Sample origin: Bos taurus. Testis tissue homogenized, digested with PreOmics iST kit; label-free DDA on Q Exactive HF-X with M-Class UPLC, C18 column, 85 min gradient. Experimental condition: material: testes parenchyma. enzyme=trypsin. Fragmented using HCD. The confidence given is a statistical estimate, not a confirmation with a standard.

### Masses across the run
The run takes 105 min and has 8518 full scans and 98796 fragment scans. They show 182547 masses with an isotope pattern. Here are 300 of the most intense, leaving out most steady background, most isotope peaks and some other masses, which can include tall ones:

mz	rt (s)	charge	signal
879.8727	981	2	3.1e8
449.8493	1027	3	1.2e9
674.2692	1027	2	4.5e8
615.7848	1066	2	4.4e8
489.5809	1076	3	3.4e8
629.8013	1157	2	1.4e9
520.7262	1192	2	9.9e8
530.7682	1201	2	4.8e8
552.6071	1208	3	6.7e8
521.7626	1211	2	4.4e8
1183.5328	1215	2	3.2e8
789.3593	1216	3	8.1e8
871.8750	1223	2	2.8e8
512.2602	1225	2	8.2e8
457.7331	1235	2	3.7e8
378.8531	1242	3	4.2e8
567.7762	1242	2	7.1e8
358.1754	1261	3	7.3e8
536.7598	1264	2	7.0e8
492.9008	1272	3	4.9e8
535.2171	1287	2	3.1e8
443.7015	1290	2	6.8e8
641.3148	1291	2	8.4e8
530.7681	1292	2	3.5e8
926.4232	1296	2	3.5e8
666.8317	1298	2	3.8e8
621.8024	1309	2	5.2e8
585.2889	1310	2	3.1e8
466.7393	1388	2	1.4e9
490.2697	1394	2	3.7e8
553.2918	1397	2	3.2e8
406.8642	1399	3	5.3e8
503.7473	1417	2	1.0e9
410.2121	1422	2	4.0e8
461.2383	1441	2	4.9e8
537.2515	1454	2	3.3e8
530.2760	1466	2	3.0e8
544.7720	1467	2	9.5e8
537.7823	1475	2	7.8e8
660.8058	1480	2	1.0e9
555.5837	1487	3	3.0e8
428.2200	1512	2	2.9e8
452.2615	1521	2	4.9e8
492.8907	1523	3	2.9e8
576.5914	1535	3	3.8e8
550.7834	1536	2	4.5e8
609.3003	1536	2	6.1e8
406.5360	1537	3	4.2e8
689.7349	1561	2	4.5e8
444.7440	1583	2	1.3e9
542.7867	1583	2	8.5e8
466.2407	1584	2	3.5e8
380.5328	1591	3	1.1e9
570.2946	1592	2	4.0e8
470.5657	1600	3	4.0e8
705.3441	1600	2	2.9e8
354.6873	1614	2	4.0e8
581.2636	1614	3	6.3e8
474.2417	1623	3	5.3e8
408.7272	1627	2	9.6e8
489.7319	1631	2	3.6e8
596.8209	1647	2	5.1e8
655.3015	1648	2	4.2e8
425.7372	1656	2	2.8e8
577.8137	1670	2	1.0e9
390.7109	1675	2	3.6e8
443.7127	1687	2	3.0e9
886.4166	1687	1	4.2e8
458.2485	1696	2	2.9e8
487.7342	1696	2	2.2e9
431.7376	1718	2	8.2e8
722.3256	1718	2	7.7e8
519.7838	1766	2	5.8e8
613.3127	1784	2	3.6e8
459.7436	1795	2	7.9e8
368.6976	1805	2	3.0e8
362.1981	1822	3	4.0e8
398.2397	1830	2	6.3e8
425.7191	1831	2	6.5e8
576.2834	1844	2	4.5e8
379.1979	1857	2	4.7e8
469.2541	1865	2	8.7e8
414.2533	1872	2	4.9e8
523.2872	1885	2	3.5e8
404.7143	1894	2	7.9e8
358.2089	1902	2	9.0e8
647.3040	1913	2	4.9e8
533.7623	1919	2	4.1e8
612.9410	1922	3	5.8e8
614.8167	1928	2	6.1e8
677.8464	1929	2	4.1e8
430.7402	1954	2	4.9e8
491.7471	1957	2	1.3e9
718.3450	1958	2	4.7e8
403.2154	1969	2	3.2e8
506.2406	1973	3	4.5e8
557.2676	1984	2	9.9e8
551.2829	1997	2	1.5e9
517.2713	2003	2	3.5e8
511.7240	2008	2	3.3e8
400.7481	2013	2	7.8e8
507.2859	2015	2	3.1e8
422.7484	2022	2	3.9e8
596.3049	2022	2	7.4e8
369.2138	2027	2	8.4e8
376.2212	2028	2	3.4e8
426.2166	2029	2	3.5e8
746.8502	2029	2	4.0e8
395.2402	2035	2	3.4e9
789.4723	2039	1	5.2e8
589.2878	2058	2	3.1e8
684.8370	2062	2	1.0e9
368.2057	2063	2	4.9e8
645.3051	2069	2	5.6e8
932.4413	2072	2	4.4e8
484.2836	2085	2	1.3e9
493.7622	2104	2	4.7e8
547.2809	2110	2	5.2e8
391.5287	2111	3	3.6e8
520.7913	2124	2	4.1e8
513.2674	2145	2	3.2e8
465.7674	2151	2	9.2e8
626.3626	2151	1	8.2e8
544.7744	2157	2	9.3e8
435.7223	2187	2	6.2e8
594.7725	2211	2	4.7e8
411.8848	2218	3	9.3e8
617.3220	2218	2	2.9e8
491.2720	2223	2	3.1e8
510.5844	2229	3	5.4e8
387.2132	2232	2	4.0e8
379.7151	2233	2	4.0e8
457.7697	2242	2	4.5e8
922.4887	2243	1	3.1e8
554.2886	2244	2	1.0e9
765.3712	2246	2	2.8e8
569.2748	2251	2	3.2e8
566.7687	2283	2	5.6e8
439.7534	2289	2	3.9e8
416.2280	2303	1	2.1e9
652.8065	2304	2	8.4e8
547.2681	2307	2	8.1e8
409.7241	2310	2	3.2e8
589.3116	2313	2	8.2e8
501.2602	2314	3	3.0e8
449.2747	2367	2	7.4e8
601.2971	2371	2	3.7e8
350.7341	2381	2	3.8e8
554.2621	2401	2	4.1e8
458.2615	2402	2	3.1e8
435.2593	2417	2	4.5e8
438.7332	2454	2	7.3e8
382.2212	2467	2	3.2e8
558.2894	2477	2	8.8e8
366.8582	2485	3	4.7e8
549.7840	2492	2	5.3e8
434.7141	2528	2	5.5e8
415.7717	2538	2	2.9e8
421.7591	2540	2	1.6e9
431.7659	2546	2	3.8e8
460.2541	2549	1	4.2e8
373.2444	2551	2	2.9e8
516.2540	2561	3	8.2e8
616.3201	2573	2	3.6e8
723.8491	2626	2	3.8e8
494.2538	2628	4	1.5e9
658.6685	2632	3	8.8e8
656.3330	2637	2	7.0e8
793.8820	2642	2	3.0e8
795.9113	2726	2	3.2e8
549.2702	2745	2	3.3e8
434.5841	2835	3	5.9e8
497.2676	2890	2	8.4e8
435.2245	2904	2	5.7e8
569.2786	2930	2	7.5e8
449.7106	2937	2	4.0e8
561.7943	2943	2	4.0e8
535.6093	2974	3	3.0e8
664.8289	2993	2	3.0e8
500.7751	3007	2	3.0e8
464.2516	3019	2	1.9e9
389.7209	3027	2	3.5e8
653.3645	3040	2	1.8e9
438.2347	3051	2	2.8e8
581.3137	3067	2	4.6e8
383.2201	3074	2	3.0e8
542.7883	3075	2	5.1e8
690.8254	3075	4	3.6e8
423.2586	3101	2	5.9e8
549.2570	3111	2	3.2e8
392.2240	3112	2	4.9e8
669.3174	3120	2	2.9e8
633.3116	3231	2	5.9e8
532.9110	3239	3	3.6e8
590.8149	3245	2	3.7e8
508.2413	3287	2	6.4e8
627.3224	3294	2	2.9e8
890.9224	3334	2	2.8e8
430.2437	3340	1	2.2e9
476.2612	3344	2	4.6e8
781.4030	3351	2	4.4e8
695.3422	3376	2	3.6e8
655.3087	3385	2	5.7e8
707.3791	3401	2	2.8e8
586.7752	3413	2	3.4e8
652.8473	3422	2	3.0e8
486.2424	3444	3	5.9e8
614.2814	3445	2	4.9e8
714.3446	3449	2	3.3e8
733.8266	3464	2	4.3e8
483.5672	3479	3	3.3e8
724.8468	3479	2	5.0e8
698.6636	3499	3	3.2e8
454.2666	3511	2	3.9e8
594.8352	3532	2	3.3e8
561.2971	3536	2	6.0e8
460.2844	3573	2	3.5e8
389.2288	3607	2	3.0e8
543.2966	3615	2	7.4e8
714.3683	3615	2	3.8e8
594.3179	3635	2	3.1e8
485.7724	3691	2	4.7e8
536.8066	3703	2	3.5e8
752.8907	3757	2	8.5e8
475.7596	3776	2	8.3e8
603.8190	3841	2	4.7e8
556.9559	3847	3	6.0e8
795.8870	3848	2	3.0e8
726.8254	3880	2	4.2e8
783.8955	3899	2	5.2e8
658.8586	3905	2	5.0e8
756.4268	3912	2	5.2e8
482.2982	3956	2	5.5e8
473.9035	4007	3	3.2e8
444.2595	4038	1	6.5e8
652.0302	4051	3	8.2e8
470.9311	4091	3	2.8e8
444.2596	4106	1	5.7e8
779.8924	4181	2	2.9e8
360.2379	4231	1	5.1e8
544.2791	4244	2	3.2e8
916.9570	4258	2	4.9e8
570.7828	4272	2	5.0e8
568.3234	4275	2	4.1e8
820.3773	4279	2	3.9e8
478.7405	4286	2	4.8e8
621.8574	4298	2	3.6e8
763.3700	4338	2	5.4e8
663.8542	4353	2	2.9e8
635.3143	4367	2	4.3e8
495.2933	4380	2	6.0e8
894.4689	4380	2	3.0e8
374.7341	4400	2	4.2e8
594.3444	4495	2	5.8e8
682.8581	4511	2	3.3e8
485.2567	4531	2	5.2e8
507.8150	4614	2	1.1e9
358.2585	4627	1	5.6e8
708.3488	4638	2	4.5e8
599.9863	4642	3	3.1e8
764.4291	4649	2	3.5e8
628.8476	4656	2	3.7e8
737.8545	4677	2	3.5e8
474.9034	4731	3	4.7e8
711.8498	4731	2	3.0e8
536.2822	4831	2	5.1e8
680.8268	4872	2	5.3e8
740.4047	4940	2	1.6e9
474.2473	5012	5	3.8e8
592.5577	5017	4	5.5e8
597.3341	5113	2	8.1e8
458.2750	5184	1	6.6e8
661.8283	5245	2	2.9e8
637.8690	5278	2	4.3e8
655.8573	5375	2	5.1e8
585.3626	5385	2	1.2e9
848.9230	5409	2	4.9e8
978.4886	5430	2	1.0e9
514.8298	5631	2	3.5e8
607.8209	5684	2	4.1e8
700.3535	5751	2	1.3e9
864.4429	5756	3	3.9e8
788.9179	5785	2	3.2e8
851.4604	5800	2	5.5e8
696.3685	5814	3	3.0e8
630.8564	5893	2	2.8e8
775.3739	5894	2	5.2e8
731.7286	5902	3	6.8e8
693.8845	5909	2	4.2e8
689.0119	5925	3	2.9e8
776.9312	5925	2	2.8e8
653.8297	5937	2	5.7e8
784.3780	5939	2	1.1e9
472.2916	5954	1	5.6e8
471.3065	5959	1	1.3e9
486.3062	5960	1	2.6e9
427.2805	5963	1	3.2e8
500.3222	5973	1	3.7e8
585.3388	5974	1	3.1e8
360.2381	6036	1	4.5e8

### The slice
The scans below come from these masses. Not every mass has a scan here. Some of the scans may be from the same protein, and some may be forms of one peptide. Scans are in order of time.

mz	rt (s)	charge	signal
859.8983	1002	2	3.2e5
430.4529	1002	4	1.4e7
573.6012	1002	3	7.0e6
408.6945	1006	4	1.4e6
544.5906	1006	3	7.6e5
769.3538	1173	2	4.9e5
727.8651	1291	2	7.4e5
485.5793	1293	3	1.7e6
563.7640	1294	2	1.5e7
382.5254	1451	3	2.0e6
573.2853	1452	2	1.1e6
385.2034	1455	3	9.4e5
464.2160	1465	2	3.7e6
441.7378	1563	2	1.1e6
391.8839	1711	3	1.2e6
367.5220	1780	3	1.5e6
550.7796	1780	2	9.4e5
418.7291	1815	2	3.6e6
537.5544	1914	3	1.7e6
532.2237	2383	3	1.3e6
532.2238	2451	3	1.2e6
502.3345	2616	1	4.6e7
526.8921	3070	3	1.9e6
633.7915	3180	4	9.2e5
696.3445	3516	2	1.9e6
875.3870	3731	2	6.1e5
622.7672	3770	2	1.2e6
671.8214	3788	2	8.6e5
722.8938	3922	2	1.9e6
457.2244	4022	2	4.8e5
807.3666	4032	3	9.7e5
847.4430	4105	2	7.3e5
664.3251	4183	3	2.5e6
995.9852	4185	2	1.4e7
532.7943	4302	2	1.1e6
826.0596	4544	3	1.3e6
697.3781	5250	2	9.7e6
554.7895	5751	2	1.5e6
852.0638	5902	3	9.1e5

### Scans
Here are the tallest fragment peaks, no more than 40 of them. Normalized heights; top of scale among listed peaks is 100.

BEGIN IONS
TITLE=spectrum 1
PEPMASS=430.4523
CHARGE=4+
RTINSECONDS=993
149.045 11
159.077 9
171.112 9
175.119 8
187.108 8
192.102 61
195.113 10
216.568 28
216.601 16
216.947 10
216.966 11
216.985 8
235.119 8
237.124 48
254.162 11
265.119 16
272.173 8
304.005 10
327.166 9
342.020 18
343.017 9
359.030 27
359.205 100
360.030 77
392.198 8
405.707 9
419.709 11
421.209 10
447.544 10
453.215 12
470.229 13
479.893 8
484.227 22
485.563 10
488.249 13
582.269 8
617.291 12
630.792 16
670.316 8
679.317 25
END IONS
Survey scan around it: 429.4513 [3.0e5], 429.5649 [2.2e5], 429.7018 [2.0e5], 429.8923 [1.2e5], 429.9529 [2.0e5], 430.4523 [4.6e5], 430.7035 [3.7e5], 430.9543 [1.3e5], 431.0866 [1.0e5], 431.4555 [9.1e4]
Annotated peaks: [(359.205, "y3"), (488.249, "y4"), (617.291, "y5"), (582.269, "y10^2"), (630.792, "y11^2"), (679.317, "y12^2"), (453.215, "y12^3"), (485.563, "y13^3"), (265.119, "b2"), (670.316, "y12-18^2"), (237.124, "a2")]
Peptide candidates:
#1 YTPPPHHSGQEEPRS (prob. 0.99)
From: NADH dehydrogenase [ubiquinone] iron-sulfur protein 5 (NDUFS5, Q02379)

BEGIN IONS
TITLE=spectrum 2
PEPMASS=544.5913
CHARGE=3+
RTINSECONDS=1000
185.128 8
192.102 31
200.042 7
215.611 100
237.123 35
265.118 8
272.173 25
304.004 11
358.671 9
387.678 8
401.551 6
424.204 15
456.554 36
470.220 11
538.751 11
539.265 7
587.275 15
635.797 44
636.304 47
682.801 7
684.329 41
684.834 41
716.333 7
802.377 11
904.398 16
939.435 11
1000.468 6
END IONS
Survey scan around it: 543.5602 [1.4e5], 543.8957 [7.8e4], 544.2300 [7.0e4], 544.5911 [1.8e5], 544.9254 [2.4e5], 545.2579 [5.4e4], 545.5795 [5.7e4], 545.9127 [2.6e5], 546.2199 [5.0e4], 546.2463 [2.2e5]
Against scan 1, this peptide measures about 87.03 Da lighter. The peaks in common include scan 1's b2. Shifted by that mass, divided by the ion's charge: scan 1's y3 to 272.173 (y2 here), y10^2 to 538.751 (y9^2 here), y11^2 to 587.275 (y10^2 here), y12^2 to 635.797 (y11^2 here), y12^3 to 424.204 (y11^3 here).
Annotated peaks: [(272.173, "y2"), (802.377, "y7"), (939.435, "y8"), (470.220, "y8^2"), (538.751, "y9^2"), (587.275, "y10^2"), (635.797, "y11^2"), (424.204, "y11^3"), (684.329, "y12^2"), (456.554, "y12^3"), (265.118, "b2"), (237.123, "a2"), (636.304, "y11^2 isotope"), (684.834, "y12^2 isotope")]
Peptide candidates:
#1 YTPPPHHSGQEEPR (prob. 0.99)
From: NADH dehydrogenase [ubiquinone] iron-sulfur protein 5 (NDUFS5, Q02379)

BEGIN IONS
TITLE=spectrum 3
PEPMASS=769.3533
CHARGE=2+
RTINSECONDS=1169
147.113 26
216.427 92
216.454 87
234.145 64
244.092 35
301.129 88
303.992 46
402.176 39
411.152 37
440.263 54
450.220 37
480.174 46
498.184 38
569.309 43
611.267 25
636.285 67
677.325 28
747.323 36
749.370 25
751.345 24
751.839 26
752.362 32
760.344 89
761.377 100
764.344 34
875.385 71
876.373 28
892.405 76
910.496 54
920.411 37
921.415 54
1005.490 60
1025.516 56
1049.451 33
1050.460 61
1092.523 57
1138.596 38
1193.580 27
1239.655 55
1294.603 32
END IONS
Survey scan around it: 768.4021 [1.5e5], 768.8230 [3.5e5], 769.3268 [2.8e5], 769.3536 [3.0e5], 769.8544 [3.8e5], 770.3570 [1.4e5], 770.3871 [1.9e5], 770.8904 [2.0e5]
Annotated peaks: [(147.113, "y1"), (234.145, "y2"), (450.220, "y4"), (636.285, "y6"), (764.344, "y7"), (892.405, "y8"), (1005.490, "y9"), (1092.523, "y10"), (1193.580, "y11"), (1294.603, "y12"), (244.092, "b2"), (747.323, "y7-17"), (875.385, "y8-17"), (760.344, "precursor-18^2")]
Peptide candidates:
#1 QDTTSIQQGETDSK (prob. 0.99)
From: Solute carrier family 35 member A1 (SLC35A1, A0AAA9T9H3)

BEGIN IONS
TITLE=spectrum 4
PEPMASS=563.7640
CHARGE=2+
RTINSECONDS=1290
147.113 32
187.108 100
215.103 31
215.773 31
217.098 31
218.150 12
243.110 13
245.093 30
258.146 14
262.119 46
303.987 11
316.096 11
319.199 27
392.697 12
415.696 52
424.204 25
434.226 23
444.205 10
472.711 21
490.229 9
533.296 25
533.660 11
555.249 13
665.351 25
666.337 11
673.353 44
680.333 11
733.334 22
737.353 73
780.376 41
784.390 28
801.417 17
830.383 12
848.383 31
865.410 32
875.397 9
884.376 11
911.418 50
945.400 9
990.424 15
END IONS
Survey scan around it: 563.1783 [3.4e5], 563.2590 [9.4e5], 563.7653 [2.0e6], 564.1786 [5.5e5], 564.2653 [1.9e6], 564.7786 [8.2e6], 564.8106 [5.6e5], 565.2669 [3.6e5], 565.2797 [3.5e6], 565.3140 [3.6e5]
Annotated peaks: [(147.113, "y1"), (218.150, "y2"), (319.199, "y3"), (434.226, "y4"), (533.296, "y5"), (680.333, "y6"), (737.353, "y7"), (865.410, "y8"), (490.229, "y9^2"), (262.119, "b2"), (258.146, "y5-18^2"), (673.353, "y7-64"), (801.417, "y8-64"), (848.383, "y8-17"), (424.204, "y8-18^2"), (245.093, "b2-17"), (555.249, "precursor-17^2")]
Peptide candidates:
#1 FNQGM[+15.9949]VDTAK (prob. 0.99)
From: Protein disulfide isomerase CRELD2 (CRELD2, Q2KIT5)

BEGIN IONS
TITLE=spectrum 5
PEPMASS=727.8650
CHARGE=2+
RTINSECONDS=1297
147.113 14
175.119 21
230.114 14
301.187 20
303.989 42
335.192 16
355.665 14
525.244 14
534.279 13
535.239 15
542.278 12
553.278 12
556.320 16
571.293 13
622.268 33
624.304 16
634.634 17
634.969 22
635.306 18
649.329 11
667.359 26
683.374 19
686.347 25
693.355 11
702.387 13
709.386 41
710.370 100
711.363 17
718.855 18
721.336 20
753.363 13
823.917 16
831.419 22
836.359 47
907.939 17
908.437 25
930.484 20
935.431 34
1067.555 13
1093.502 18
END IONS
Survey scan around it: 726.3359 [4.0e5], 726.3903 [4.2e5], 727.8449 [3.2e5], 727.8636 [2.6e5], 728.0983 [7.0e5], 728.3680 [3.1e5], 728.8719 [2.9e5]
Annotated peaks: [(147.113, "y1"), (335.192, "y3"), (702.387, "y8"), (831.419, "y9"), (930.484, "y10"), (1067.555, "y11"), (534.279, "y11^2"), (230.114, "b3"), (525.244, "b6"), (624.304, "b7"), (753.363, "b8"), (718.855, "precursor-18^2")]
Peptide candidates:
#1 SAAASHVEGPGGVSTK (prob. 0.90)
From: Zinc finger protein 512 (ZNF512, A4FV61)

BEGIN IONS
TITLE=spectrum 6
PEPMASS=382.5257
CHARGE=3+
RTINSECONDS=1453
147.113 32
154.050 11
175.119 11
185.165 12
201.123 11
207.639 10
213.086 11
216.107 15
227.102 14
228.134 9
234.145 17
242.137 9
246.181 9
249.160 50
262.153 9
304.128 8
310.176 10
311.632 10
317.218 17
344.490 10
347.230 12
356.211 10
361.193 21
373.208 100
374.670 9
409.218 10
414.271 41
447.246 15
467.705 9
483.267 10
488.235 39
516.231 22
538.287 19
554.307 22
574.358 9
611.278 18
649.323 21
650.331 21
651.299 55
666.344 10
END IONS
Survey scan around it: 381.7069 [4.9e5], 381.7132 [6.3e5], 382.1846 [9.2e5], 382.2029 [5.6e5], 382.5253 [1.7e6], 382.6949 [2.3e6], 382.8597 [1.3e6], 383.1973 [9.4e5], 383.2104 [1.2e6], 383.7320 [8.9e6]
Annotated peaks: [(147.113, "y1"), (234.145, "y2"), (347.230, "y3"), (574.358, "y5"), (356.211, "y6^2"), (447.246, "y8-18^2"), (361.193, "precursor-64^3")]
Peptide candidates:
#1 SM[+15.9949]EAHNILSK (prob. 0.90)
From: RNA polymerase II subunit A C-terminal domain phosphatase SSU72 (SSU72, Q17QI2)

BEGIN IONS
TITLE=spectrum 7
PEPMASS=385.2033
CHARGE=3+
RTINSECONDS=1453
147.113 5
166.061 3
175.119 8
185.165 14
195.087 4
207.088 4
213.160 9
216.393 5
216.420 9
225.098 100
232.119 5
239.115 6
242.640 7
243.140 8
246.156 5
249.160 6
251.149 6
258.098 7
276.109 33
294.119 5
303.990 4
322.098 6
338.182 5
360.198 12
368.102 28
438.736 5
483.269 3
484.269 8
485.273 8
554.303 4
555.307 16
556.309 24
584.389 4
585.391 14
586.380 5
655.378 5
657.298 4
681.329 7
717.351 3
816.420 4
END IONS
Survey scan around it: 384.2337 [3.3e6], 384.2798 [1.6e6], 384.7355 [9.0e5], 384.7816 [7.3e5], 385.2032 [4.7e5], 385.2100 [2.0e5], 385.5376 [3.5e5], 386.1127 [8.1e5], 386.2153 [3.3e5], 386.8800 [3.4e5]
Annotated peaks: [(175.119, "y1"), (246.156, "y2"), (360.198, "y3"), (717.351, "y6"), (816.420, "y7"), (338.182, "b3")]
Peptide candidates:
#1 VTHVEDLNAR (prob. 0.90)
From: TNFAIP3-interacting protein 2 (TNIP2, A6QPQ6)

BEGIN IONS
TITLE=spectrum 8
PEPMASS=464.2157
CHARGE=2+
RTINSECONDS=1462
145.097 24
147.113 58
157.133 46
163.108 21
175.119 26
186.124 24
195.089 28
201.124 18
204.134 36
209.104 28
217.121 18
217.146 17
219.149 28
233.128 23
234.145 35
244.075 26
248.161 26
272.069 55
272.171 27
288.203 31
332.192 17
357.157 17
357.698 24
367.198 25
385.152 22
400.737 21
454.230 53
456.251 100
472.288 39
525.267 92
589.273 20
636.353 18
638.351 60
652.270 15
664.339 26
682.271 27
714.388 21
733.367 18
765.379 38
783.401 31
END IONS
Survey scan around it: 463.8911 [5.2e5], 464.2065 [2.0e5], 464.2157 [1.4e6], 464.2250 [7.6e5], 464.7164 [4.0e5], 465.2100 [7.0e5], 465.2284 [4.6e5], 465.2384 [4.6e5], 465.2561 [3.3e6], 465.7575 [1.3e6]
Annotated peaks: [(147.113, "y1"), (234.145, "y2"), (454.230, "y4"), (525.267, "y5"), (638.351, "y6"), (217.121, "y2-17"), (272.069, "b2-18"), (385.152, "b3-18")]
Peptide candidates:
#1 EC[+57.0215]IAGYSK (prob. 0.99)
From: Protein disulfide isomerase CRELD2 (CRELD2, Q2KIT5)

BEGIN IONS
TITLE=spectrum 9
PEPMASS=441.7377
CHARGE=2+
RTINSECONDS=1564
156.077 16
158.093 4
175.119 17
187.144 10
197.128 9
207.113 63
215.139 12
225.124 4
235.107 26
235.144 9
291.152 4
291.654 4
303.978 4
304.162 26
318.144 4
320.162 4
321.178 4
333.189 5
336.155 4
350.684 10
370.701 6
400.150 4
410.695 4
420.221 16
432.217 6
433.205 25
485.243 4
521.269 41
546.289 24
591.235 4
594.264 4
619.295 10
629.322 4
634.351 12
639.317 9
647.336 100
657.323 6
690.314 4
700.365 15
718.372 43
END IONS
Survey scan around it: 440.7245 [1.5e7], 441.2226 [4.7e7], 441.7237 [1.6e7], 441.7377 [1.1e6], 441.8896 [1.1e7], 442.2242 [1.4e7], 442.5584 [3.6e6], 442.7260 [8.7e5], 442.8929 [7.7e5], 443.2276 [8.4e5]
Annotated peaks: [(175.119, "y1"), (304.162, "y2"), (433.205, "y3"), (546.289, "y4"), (370.701, "y6^2"), (158.093, "y1-17")]
Peptide candidates:
#1 AAPPLEER (prob. 0.99)
From: GDP-fucose protein O-fucosyltransferase (FUT11, A0AAA9S1Q8)

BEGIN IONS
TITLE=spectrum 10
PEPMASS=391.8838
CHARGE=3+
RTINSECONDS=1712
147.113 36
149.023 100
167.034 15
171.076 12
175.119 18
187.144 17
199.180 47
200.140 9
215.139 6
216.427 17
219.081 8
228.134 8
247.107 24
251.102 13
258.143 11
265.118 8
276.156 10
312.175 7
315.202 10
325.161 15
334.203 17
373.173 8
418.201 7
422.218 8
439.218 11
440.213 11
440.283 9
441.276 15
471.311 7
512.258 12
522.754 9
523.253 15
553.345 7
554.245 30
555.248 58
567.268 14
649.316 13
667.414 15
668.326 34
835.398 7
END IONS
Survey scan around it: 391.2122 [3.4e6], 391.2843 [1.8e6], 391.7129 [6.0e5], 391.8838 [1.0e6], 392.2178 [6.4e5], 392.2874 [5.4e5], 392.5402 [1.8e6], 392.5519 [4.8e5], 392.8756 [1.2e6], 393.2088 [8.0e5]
Annotated peaks: [(175.119, "y1"), (334.203, "y5^2"), (441.276, "y7^2"), (265.118, "a2")]
Peptide candidates:
#1 EYTINIHKR (prob. 0.65)
#2 DLIVDQTIEK (prob. 0.10)
From: Large ribosomal subunit protein eL31 (RPL31, Q56JX3), if the peptide is right

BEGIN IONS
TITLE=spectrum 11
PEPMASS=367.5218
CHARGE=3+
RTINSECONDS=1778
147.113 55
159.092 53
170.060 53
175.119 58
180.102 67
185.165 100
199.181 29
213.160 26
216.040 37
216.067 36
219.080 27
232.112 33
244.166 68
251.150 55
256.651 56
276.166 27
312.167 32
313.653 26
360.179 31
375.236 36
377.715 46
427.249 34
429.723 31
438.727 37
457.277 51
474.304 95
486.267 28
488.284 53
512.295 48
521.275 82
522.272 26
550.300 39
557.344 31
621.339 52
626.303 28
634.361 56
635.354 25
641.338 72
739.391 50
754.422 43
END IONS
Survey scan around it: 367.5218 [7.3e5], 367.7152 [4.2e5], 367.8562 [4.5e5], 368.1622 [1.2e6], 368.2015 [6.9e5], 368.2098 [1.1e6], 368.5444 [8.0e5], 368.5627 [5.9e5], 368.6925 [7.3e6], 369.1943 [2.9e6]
Annotated peaks: [(175.119, "y1"), (276.166, "y2"), (375.236, "y3"), (512.295, "y4"), (256.651, "y4^2"), (641.338, "y5"), (754.422, "y6"), (377.715, "y6^2"), (427.249, "y7^2"), (312.167, "y5-18^2")]
Peptide candidates:
#1 SC[+57.0215]VLEHVTR (prob. 0.99)
From: Pleckstrin homology domain-containing family O member 2 (PLEKHO2, Q32LQ1)

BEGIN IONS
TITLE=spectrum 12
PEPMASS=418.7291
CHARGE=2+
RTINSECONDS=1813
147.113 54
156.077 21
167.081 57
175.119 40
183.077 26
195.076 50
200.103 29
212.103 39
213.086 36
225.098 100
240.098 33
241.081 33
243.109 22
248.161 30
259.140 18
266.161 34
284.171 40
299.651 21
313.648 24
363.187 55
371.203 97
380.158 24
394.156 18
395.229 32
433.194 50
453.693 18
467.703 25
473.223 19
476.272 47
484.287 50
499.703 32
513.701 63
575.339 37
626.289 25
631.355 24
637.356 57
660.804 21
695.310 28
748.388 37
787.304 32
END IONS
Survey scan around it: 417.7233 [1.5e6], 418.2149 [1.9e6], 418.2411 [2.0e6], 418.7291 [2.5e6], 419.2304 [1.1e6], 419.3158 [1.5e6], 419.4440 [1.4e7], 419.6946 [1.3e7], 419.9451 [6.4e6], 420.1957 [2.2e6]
Annotated peaks: [(147.113, "y1"), (248.161, "y2"), (395.229, "y3"), (637.356, "y5"), (200.103, "b2"), (748.388, "y6-17"), (183.077, "b2-17")]
Peptide candidates:
#1 AQEIFTK (prob. 0.99)
From: Calcium voltage-gated channel auxiliary subunit alpha2delta 1 (CACNA2D1, A0AAA9TH89)

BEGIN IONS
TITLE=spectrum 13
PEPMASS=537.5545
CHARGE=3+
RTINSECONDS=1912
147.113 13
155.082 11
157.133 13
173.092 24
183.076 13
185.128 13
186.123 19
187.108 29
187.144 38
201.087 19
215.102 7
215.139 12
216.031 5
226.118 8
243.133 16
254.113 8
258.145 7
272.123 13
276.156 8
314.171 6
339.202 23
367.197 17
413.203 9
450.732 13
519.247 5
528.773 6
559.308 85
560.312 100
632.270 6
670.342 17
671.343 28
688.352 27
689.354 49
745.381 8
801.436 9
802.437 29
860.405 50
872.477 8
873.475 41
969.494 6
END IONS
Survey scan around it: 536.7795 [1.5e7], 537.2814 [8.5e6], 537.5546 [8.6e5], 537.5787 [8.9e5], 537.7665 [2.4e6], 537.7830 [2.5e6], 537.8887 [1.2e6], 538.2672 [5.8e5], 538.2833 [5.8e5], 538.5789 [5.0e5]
Annotated peaks: [(147.113, "y1"), (215.102, "b2"), (187.108, "a2")]
Peptide candidates:
#1 DVM[+15.9949]EGVTADDHM[+15.9949]MK (prob. 0.25)
#2 DVM[+15.9949]EGVTADDHMM[+15.9949]K (prob. 0.20)
#3 DVMEGVTADDHM[+15.9949]M[+15.9949]K (prob. 0.15)
From: DBIRD complex subunit ZNF326 (ZNF326, F1MJM0), if the peptide is right
Looks chimeric with: EAALEPSVEK/2 at m/z 536.78, with b2 201.087, b3 272.123, y2 276.156, y5 559.308, y6 688.352, y7 801.436, y8 872.477

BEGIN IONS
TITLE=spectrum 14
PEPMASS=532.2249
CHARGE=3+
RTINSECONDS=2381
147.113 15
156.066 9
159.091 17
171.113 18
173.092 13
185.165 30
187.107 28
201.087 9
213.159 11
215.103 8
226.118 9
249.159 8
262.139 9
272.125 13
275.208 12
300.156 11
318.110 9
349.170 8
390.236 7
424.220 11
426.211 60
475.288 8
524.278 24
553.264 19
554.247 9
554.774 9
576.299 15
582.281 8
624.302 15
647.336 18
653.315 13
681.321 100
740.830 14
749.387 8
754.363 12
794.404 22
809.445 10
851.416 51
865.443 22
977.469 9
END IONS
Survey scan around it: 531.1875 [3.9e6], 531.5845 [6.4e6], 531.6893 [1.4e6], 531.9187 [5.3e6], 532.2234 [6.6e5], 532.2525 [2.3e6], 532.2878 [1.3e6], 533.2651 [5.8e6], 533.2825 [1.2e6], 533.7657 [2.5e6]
Annotated peaks: [(147.113, "y1"), (215.103, "b2"), (187.107, "a2")]
Peptide candidates:
#1 DVM[+15.9949]EGVTADDHMMK (prob. 0.20)
#2 DVMEGVTADDHM[+15.9949]MK (prob. 0.20)
#3 DVMEGVTADDHMM[+15.9949]K (prob. 0.15)
From: DBIRD complex subunit ZNF326 (ZNF326, F1MJM0), if the peptide is right
Looks chimeric with: IVPTVYEDK/2 at m/z 532.29, with b2 213.159, y2 262.139, y4 554.247, y5 653.315, y6 754.363, y7 851.416

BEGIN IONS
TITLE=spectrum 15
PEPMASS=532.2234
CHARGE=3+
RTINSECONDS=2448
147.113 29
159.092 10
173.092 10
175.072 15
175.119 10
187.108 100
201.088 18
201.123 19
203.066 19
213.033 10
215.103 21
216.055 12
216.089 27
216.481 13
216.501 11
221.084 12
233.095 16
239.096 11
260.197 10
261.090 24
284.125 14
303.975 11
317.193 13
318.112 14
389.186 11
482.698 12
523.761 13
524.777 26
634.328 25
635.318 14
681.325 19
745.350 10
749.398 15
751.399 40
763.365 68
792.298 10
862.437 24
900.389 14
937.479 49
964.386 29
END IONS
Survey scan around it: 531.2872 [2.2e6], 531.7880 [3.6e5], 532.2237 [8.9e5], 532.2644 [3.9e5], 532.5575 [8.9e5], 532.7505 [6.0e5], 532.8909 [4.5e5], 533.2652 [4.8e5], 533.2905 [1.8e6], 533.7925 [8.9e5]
Annotated peaks: [(147.113, "y1"), (792.298, "y6"), (964.386, "y8"), (482.698, "y8^2"), (215.103, "b2"), (900.389, "y8-64"), (187.108, "a2"), (318.112, "int. MEG")]
Peptide candidates:
#1 DVMEGVTADDHM[+15.9949]MK (prob. 0.50)
#2 DVMEGVTADDHMM[+15.9949]K (prob. 0.40)
From: DBIRD complex subunit ZNF326 (ZNF326, F1MJM0)

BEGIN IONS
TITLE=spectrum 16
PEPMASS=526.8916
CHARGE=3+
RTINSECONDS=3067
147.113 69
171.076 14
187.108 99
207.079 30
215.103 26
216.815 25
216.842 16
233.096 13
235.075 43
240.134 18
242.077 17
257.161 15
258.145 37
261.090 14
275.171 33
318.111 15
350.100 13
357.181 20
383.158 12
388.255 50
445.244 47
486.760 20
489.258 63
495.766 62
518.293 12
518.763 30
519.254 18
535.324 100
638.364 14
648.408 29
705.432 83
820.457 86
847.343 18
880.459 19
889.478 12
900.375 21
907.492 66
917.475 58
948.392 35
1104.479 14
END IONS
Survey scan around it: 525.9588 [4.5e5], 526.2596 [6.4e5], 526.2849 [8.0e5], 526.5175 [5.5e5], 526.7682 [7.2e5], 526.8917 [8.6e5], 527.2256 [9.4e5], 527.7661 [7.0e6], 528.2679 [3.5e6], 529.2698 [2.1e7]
Annotated peaks: [(147.113, "y1"), (847.343, "y7"), (948.392, "y8"), (1104.479, "y10"), (215.103, "b2"), (900.375, "b9-18"), (187.108, "a2"), (240.134, "int. GVT-18"), (258.145, "int. GVT"), (318.111, "int. MEG")]
Peptide candidates:
#1 DVMEGVTADDHMMK (prob. 0.90)
From: DBIRD complex subunit ZNF326 (ZNF326, F1MJM0)

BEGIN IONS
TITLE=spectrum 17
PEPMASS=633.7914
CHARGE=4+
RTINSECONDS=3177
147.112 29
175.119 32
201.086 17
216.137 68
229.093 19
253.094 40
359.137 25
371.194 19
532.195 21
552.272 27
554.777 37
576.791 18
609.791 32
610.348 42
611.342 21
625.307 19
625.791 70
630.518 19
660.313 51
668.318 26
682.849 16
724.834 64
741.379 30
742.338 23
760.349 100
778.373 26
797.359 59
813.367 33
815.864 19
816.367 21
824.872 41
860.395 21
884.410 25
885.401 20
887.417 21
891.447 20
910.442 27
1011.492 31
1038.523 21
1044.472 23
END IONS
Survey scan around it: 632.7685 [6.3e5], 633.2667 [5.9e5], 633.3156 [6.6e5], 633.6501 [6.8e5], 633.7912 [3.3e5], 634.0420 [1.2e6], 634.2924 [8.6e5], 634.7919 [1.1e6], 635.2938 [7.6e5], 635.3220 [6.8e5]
Annotated peaks: [(175.119, "y1"), (552.272, "y9^2"), (609.791, "y10^2"), (660.313, "y11^2"), (724.834, "y12^2"), (760.349, "y13^2"), (824.872, "y14^2"), (860.395, "y15^2"), (532.195, "b4"), (742.338, "b6"), (813.367, "b7"), (884.410, "b8"), (815.864, "y14-18^2"), (816.367, "y14-17^2"), (201.086, "int. AE")]
Peptide candidates:
#1 C[+57.0215]SHFPLAAEAETDSERQEEAVR (prob. 0.90)
From: BH3-interacting domain death agonist (BID, F6QP63)

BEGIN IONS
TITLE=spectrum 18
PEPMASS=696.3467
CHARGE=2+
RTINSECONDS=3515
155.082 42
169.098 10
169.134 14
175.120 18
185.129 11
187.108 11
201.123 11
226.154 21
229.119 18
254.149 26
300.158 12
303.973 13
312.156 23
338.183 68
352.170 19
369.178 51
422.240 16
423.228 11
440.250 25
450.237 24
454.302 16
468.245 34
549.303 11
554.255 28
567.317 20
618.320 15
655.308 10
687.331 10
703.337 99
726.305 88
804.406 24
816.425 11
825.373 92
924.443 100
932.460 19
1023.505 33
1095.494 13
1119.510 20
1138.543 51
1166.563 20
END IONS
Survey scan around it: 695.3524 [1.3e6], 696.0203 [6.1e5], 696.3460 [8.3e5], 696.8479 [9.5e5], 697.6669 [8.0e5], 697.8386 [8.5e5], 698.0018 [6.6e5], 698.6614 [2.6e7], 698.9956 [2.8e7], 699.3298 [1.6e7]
Annotated peaks: [(175.120, "y1"), (338.183, "y2"), (554.255, "y4"), (726.305, "y6"), (825.373, "y7"), (924.443, "y8"), (1023.505, "y9"), (1138.543, "y10"), (155.082, "b2"), (254.149, "b3"), (369.178, "b4"), (468.245, "b5"), (567.317, "b6"), (450.237, "b5-18"), (549.303, "b6-18"), (226.154, "a3"), (440.250, "a5"), (687.331, "precursor-18^2"), (312.156, "int. PVD")]
Peptide candidates:
#1 GPVDVVVGDTDYR (prob. 0.99)
From: Complement component C8 gamma chain (C8G, A0A3Q1MRQ2)

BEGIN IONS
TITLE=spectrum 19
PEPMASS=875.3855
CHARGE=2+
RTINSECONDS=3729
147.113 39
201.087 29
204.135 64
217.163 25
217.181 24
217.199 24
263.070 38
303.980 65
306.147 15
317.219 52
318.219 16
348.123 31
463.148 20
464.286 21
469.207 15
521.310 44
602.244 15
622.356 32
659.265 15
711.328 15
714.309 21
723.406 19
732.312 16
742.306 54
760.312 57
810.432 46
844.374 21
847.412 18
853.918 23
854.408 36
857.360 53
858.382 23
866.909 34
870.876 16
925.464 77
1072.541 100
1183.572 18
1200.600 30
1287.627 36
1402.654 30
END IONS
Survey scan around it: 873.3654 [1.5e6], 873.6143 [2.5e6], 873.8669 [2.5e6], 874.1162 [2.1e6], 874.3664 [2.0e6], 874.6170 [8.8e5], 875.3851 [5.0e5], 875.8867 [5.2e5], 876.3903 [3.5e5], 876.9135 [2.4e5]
Annotated peaks: [(147.113, "y1"), (204.135, "y2"), (317.219, "y3"), (464.286, "y4"), (521.310, "y5"), (622.356, "y6"), (723.406, "y7"), (810.432, "y8"), (925.464, "y9"), (1072.541, "y10"), (1200.600, "y11"), (1287.627, "y12"), (1402.654, "y13"), (201.087, "b2"), (348.123, "b3"), (463.148, "b4"), (1183.572, "y11-17"), (263.070, "int. M[+15.9949]D"), (306.147, "int. TGF")]
Peptide candidates:
#1 AEM[+15.9949]DSQFDSTTGFLGK (prob. 0.99)
From: BET1 homolog (BET1, F6Q1B2)

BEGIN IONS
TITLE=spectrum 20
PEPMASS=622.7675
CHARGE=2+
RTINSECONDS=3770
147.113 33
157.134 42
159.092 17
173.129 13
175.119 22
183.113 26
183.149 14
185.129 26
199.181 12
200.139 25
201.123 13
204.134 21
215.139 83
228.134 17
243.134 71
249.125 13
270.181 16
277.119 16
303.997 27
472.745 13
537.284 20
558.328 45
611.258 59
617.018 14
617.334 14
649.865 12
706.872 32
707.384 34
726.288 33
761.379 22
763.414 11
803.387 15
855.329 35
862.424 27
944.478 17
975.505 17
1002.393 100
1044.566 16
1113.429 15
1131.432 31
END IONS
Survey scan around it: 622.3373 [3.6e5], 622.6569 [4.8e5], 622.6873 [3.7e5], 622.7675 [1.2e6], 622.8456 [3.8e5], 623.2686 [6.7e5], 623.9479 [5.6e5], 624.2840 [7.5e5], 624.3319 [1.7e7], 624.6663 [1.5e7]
Annotated peaks: [(611.258, "y4"), (726.288, "y5"), (855.329, "y6"), (1002.393, "y7"), (1131.432, "y8"), (243.134, "b2"), (1113.429, "y8-18"), (215.139, "a2")]
Peptide candidates:
#1 IEFEDFREC[+57.0215] (prob. 0.99)
From: NADH dehydrogenase [ubiquinone] iron-sulfur protein 5 (NDUFS5, Q02379)

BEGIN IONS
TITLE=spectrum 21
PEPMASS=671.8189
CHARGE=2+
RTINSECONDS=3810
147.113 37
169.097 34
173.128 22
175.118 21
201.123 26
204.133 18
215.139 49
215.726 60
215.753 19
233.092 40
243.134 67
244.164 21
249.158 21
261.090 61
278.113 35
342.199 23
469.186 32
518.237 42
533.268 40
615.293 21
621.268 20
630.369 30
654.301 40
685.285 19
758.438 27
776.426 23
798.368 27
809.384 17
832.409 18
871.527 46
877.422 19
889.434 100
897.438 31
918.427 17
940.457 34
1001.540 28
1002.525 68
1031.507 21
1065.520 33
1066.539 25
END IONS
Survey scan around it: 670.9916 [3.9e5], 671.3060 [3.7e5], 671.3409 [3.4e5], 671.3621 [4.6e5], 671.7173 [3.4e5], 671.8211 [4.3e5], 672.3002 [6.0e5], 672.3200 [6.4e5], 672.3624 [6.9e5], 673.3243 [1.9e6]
Annotated peaks: [(147.113, "y1"), (685.285, "y5"), (798.368, "y6"), (897.438, "y7"), (1065.520, "y9"), (533.268, "y9^2"), (278.113, "b2"), (261.090, "b2-17")]
Peptide candidates:
#1 YNPAVIDFEM[+15.9949]K (prob. 0.99)
From: Complement component 8, alpha polypeptide (C8A, Q2KIH5)

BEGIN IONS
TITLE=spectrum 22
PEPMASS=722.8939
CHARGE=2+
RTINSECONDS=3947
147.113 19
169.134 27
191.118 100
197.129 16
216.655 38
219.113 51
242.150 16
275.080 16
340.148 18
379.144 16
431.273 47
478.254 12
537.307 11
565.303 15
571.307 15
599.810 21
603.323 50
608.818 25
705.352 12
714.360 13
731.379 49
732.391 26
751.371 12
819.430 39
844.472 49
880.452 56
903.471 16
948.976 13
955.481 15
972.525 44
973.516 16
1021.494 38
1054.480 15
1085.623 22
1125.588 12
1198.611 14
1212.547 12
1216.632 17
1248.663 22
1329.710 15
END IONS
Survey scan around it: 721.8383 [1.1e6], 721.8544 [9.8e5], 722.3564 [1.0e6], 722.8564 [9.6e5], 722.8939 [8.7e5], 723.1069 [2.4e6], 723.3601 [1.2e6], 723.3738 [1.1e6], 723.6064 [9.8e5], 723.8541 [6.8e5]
Annotated peaks: [(1248.663, "y12"), (197.129, "b2"), (565.303, "b11^2"), (1216.632, "b12"), (608.818, "b12^2"), (1329.710, "b13"), (1198.611, "b12-18"), (599.810, "b12-18^2"), (169.134, "a2")]
Peptide candidates:
#1 PVGPPPERDIASLP (prob. 0.70)
From: Allograft inflammatory factor 1 (AIF1L, A0A3Q1LZC1), if the peptide is right

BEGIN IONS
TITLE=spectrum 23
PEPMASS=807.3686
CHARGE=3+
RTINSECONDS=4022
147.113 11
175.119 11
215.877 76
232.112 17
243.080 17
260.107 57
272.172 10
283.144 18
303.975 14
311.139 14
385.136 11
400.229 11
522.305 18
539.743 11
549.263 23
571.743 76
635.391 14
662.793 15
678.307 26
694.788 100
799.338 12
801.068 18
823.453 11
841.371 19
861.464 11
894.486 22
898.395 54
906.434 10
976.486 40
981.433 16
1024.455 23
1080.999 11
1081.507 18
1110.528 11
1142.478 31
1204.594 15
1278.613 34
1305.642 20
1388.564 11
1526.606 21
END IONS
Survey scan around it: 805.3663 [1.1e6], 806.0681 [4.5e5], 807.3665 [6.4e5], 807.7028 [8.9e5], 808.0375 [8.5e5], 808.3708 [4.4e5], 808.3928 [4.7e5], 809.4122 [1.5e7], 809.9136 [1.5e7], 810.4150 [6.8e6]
Annotated peaks: [(175.119, "y1"), (549.263, "y5"), (678.307, "y6"), (841.371, "y7"), (898.395, "y8"), (1142.478, "y10"), (571.743, "y10^2"), (1526.606, "y14"), (1024.455, "y19^2"), (1080.999, "y20^2"), (260.107, "b2"), (823.453, "b7"), (894.486, "b8"), (1278.613, "b12"), (981.433, "y9-64"), (539.743, "y10-64^2"), (232.112, "a2"), (385.136, "int. PGDD"), (1081.507, "y20^2 isotope")]
Peptide candidates:
#1 VC[+57.0215]ISILHAPGDDPM[+15.9949]GYESSAER (prob. 0.90)
From: Ubiquitin-conjugating enzyme E2 G2 (UBE2G2, Q17QG5)

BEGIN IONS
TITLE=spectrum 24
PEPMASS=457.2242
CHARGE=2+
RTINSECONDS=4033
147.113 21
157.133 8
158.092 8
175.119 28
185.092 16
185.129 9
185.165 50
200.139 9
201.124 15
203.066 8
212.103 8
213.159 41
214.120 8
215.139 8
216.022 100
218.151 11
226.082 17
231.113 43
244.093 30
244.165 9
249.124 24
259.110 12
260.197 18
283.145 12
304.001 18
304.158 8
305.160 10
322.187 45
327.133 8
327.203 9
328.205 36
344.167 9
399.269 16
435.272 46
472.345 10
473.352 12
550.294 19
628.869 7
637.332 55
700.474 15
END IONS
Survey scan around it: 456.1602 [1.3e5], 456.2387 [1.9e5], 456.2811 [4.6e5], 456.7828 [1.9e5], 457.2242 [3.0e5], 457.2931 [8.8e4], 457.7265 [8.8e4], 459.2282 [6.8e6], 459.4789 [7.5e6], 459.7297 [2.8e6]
Annotated peaks: [(175.119, "y1"), (322.187, "y2"), (435.272, "y3"), (550.294, "y4"), (637.332, "y5"), (158.092, "y1-17"), (305.160, "y2-17"), (259.110, "b2-18"), (249.124, "a2")]
Peptide candidates:
#1 EFSDIFR (prob. 0.95)
From: Vesicle-fusing ATPase (NSF, A0A3Q1LSE5)

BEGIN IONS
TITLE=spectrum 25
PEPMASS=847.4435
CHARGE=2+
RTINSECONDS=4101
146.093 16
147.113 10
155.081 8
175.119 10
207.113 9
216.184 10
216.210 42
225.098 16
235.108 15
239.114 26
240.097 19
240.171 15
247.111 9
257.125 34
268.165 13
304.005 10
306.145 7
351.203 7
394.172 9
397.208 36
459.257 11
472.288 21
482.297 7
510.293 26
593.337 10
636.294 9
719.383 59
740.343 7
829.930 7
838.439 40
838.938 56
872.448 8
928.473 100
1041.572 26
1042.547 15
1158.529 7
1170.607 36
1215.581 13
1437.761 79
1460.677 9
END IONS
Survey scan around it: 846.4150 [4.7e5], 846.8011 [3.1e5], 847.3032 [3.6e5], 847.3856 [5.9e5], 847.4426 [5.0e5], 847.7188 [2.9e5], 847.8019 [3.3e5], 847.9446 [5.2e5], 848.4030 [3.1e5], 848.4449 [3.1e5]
Annotated peaks: [(175.119, "y1"), (472.288, "y4"), (928.473, "y8"), (1170.607, "y10"), (1437.761, "y13"), (719.383, "y13^2"), (257.125, "b2"), (239.114, "b2-18"), (240.097, "b2-17"), (394.172, "b4-17"), (636.294, "b6-17"), (838.439, "precursor-18^2"), (155.081, "int. PG"), (268.165, "int. PGI"), (397.208, "int. PGIE"), (510.293, "int. PGIEL"), (838.938, "precursor-18^2 isotope")]
Peptide candidates:
#1 QQPGIELPETEPSLR (prob. 0.90)
From: Zinc finger protein 512 (ZNF512, A4FV61)

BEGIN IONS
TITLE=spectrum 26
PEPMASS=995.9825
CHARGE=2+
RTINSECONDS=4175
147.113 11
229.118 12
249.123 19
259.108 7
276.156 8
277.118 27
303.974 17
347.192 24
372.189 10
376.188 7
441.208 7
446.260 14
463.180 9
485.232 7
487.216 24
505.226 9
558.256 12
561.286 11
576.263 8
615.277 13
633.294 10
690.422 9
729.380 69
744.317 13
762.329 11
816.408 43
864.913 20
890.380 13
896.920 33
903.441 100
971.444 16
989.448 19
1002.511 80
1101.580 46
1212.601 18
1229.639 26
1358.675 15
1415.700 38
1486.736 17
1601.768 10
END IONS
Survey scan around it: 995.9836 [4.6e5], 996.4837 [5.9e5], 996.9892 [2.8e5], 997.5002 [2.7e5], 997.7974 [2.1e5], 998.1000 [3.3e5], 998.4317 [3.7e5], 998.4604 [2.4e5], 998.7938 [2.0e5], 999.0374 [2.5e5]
Annotated peaks: [(147.113, "y1"), (276.156, "y2"), (347.192, "y3"), (446.260, "y4"), (561.286, "y5"), (729.380, "y7"), (816.408, "y8"), (903.441, "y9"), (1002.511, "y10"), (1101.580, "y11"), (1229.639, "y12"), (1358.675, "y13"), (1415.700, "y14"), (1486.736, "y15"), (1601.768, "y16"), (277.118, "b2"), (505.226, "b4"), (576.263, "b5"), (633.294, "b6"), (762.329, "b7"), (890.380, "b8"), (989.448, "b9"), (1212.601, "y12-17"), (259.108, "b2-18"), (372.189, "b3-18"), (487.216, "b4-18"), (558.256, "b5-18"), (615.277, "b6-18"), (744.317, "b7-18"), (971.444, "b9-18"), (249.123, "a2"), (229.118, "int. LD"), (376.188, "int. FLD")]
Peptide candidates:
#1 EFLDAGEQVVSSPADVAEK (prob. 0.99)
From: 3-hydroxyisobutyrate dehydrogenase, mitochondrial (HIBADH, Q2HJD7)

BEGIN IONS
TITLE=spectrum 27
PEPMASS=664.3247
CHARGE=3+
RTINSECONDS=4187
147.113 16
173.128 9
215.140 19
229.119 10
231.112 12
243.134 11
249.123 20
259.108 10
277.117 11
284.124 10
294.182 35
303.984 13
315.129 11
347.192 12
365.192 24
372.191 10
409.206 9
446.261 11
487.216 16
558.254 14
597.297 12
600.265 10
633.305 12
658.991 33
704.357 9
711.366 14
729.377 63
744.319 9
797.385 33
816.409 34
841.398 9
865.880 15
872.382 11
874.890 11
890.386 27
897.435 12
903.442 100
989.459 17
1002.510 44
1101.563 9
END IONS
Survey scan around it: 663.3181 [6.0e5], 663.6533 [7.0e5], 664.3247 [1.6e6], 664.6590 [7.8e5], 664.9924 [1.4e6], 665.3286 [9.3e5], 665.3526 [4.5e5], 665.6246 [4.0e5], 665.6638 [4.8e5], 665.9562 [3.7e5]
Same neutral mass as scan 26, at another charge and at about the same time. Shared peaks include that scan's b9, y1, y3, y4, y7, y8, y9 and y10.
Annotated peaks: [(147.113, "y1"), (347.192, "y3"), (446.261, "y4"), (729.377, "y7"), (365.192, "y7^2"), (816.409, "y8"), (903.442, "y9"), (1002.510, "y10"), (277.117, "b2"), (890.386, "b8"), (989.459, "b9"), (711.366, "y7-18"), (259.108, "b2-18"), (372.191, "b3-18"), (487.216, "b4-18"), (558.254, "b5-18"), (744.319, "b7-18"), (872.382, "b8-18"), (249.123, "a2"), (229.119, "int. LD"), (284.124, "int. PAD"), (315.129, "int. GEQ")]
Peptide candidates:
#1 EFLDAGEQVVSSPADVAEK (prob. 0.99)
From: 3-hydroxyisobutyrate dehydrogenase, mitochondrial (HIBADH, Q2HJD7)

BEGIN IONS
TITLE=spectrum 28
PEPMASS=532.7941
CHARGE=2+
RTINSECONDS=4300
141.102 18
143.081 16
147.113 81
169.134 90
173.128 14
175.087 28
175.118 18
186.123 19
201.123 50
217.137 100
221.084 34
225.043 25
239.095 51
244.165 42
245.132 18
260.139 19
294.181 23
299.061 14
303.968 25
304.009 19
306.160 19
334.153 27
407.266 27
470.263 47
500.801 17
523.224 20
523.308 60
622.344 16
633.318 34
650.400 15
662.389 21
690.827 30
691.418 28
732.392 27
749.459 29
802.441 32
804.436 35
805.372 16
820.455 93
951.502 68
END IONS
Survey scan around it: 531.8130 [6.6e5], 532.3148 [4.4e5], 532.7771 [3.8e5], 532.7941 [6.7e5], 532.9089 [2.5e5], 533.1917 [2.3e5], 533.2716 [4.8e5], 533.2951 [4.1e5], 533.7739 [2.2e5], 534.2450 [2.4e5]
Annotated peaks: [(147.113, "y1"), (294.181, "y2"), (407.266, "y3"), (691.418, "y6"), (820.455, "y7"), (951.502, "y8"), (245.132, "b2"), (802.441, "y7-18"), (217.137, "a2")]
Peptide candidates:
#1 IMENGLLFK (prob. 0.99)
From: Glycerol-3-phosphate dehydrogenase [NAD(+)] (GPD1L, A6QQR7)

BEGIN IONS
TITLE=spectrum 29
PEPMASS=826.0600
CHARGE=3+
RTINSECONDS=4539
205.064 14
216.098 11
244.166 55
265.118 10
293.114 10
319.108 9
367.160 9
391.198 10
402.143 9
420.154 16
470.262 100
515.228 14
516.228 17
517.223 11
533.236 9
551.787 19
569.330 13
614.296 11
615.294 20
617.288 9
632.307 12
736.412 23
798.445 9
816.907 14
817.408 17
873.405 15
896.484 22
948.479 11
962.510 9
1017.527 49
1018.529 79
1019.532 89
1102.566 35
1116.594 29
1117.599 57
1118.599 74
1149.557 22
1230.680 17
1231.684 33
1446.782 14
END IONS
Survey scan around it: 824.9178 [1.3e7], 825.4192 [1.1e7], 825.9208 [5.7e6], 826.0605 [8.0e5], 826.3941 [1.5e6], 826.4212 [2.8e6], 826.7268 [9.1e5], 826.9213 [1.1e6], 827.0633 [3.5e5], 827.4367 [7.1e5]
Annotated peaks: [(736.412, "y8"), (1102.566, "y12"), (551.787, "y12^2"), (293.114, "b2"), (265.118, "a2")]
Peptide candidates:
#1 EYLFQEQYLC[+57.0215]PGPDPAAAHAAK (prob. 0.60)
From: Selenocysteine-specific elongation factor (EEFSEC, A3KN48), if the peptide is right
Looks chimeric with: GM[+15.9949]NTLVGYDLVPEPK/2 at m/z 824.92, with b2 205.064, y2 244.166, b3 319.108, b4 420.154, y4 470.262, b5 533.236, y5 569.330, b6 632.307, y9 1017.527, y10 1116.594

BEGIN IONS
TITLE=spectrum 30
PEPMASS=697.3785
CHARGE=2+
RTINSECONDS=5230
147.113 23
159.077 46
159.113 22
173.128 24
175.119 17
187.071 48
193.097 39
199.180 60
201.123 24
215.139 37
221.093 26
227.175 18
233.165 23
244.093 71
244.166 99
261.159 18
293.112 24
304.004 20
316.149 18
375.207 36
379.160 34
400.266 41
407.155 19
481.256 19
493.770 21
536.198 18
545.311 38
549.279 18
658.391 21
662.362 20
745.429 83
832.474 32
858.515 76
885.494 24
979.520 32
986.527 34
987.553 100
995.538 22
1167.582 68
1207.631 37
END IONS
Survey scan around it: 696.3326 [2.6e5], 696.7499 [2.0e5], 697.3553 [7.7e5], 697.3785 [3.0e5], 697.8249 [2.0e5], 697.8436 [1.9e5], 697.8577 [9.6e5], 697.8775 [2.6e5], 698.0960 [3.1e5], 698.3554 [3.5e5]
Annotated peaks: [(175.119, "y1"), (549.279, "y4"), (662.362, "y5"), (832.474, "y7"), (995.538, "y8"), (1167.582, "y10"), (227.175, "b2"), (199.180, "a2")]
Peptide candidates:
#1 ILGDYGLIC[+57.0215]ITR (prob. 0.99)
From: Nicotinamide/nicotinic acid mononucleotide adenylyltransferase 1 (NMNAT1, Q0VD50)

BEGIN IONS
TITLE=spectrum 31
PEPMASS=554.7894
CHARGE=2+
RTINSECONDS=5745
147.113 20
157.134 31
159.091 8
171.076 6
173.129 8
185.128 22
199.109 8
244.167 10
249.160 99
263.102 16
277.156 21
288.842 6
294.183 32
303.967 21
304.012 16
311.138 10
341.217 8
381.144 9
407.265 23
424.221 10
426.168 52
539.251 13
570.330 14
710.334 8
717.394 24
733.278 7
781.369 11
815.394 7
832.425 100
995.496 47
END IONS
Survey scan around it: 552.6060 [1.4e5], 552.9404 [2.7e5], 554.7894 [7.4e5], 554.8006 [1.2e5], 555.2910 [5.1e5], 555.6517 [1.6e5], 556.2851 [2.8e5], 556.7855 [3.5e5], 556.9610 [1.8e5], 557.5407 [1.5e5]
Annotated peaks: [(147.113, "y1"), (294.183, "y2"), (407.265, "y3"), (570.330, "y4"), (717.394, "y5"), (832.425, "y6"), (995.496, "y7"), (277.156, "b2"), (539.251, "b4"), (815.394, "b6"), (249.160, "a2"), (263.102, "int. DF"), (311.138, "int. FY"), (424.221, "int. FYL"), (426.168, "int. YDF")]
Peptide candidates:
#1 LYDFYLFK (prob. 0.99)
From: Transcriptional regulator QRICH1 (QRICH1, Q0P5J0)

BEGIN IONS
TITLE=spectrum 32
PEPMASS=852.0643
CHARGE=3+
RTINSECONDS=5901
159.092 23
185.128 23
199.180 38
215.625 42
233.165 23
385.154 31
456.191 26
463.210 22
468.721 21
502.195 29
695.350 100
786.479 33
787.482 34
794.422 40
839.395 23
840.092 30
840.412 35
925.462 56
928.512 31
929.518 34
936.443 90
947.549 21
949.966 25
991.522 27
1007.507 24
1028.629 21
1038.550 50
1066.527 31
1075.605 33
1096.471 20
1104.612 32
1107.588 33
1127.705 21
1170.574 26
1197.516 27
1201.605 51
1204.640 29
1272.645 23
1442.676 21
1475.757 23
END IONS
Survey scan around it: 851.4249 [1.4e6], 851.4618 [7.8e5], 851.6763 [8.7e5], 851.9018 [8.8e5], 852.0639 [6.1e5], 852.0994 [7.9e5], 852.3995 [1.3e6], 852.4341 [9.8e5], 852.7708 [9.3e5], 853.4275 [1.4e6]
Annotated peaks: [(839.395, "y7"), (936.443, "y8"), (468.721, "y8^2"), (1096.471, "y9"), (1197.516, "y10"), (385.154, "b3-17"), (456.191, "b4-17")]
Peptide candidates:
#1 QC[+57.0215]LAAALEQLMQTC[+57.0215]PPDVDHEK (prob. 0.60)
From: BH3-interacting domain death agonist (BID, F6QP63), if the peptide is right

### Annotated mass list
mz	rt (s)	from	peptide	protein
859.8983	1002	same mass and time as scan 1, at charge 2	YTPPPHHSGQEEPRS	NDUFS5
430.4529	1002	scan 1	YTPPPHHSGQEEPRS	NDUFS5
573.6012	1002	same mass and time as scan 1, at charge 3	YTPPPHHSGQEEPRS	NDUFS5
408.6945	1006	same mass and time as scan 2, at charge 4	YTPPPHHSGQEEPR	NDUFS5
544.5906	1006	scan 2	YTPPPHHSGQEEPR	NDUFS5
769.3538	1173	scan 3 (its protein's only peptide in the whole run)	QDTTSIQQGETDSK	SLC35A1 (rests on one peptide)
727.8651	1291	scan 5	SAAASHVEGPGGVSTK	ZNF512
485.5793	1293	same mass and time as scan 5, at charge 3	SAAASHVEGPGGVSTK	ZNF512
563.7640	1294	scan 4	FNQGM[+15.9949]VDTAK	CRELD2
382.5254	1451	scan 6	SM[+15.9949]EAHNILSK	SSU72
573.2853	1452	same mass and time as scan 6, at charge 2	SM[+15.9949]EAHNILSK	SSU72
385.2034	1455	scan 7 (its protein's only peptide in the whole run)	VTHVEDLNAR	TNIP2 (rests on one peptide)
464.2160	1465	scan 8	EC[+57.0215]IAGYSK	CRELD2
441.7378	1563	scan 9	AAPPLEER	FUT11
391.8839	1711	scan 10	EYTINIHKR (uncertain)	RPL31, if the peptide is right
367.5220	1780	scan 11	SC[+57.0215]VLEHVTR	PLEKHO2
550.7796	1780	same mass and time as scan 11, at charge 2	SC[+57.0215]VLEHVTR	PLEKHO2
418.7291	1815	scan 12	AQEIFTK	CACNA2D1
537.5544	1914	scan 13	DVM[+15.9949]EGVTADDHM[+15.9949]MK (only a guess)	ZNF326, if the peptide is right
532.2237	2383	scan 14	DVM[+15.9949]EGVTADDHMMK (only a guess)	ZNF326, if the peptide is right
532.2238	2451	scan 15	DVMEGVTADDHM[+15.9949]MK (site uncertain)	ZNF326
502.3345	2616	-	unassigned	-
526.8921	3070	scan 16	DVMEGVTADDHMMK	ZNF326
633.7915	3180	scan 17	C[+57.0215]SHFPLAAEAETDSERQEEAVR	BID
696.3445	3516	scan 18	GPVDVVVGDTDYR	C8G
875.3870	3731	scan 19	AEM[+15.9949]DSQFDSTTGFLGK	BET1
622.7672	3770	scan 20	IEFEDFREC[+57.0215]	NDUFS5
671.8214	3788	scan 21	YNPAVIDFEM[+15.9949]K	C8A
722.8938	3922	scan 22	PVGPPPERDIASLP (uncertain)	AIF1L, if the peptide is right
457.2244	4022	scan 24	EFSDIFR	NSF
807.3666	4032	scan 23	VC[+57.0215]ISILHAPGDDPM[+15.9949]GYESSAER	UBE2G2
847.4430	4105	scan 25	QQPGIELPETEPSLR	ZNF512
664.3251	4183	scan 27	EFLDAGEQVVSSPADVAEK	HIBADH
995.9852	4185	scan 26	EFLDAGEQVVSSPADVAEK	HIBADH
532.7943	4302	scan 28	IMENGLLFK	GPD1L
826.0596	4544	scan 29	EYLFQEQYLC[+57.0215]PGPDPAAAHAAK (uncertain)	EEFSEC, if the peptide is right
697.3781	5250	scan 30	ILGDYGLIC[+57.0215]ITR	NMNAT1
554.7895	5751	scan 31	LYDFYLFK	QRICH1
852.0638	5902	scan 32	QC[+57.0215]LAAALEQLMQTC[+57.0215]PPDVDHEK (uncertain)	BID, if the peptide is right

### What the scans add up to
- Scans 1, 2 and 20: 3 peptides of NADH dehydrogenase [ubiquinone] iron-sulfur protein 5 (NDUFS5, Q02379). These scans cover residues 58-66 and 92-106 of its 106 residues.
- Scans 4 and 8: 2 peptides of Protein disulfide isomerase CRELD2 (CRELD2, Q2KIT5). These scans cover residues 38-47 and 273-280 of its 351 residues.
- Scans 5 and 25: 2 peptides of Zinc finger protein 512 (ZNF512, A4FV61). These scans cover residues 85-100 and 508-522 of its 567 residues.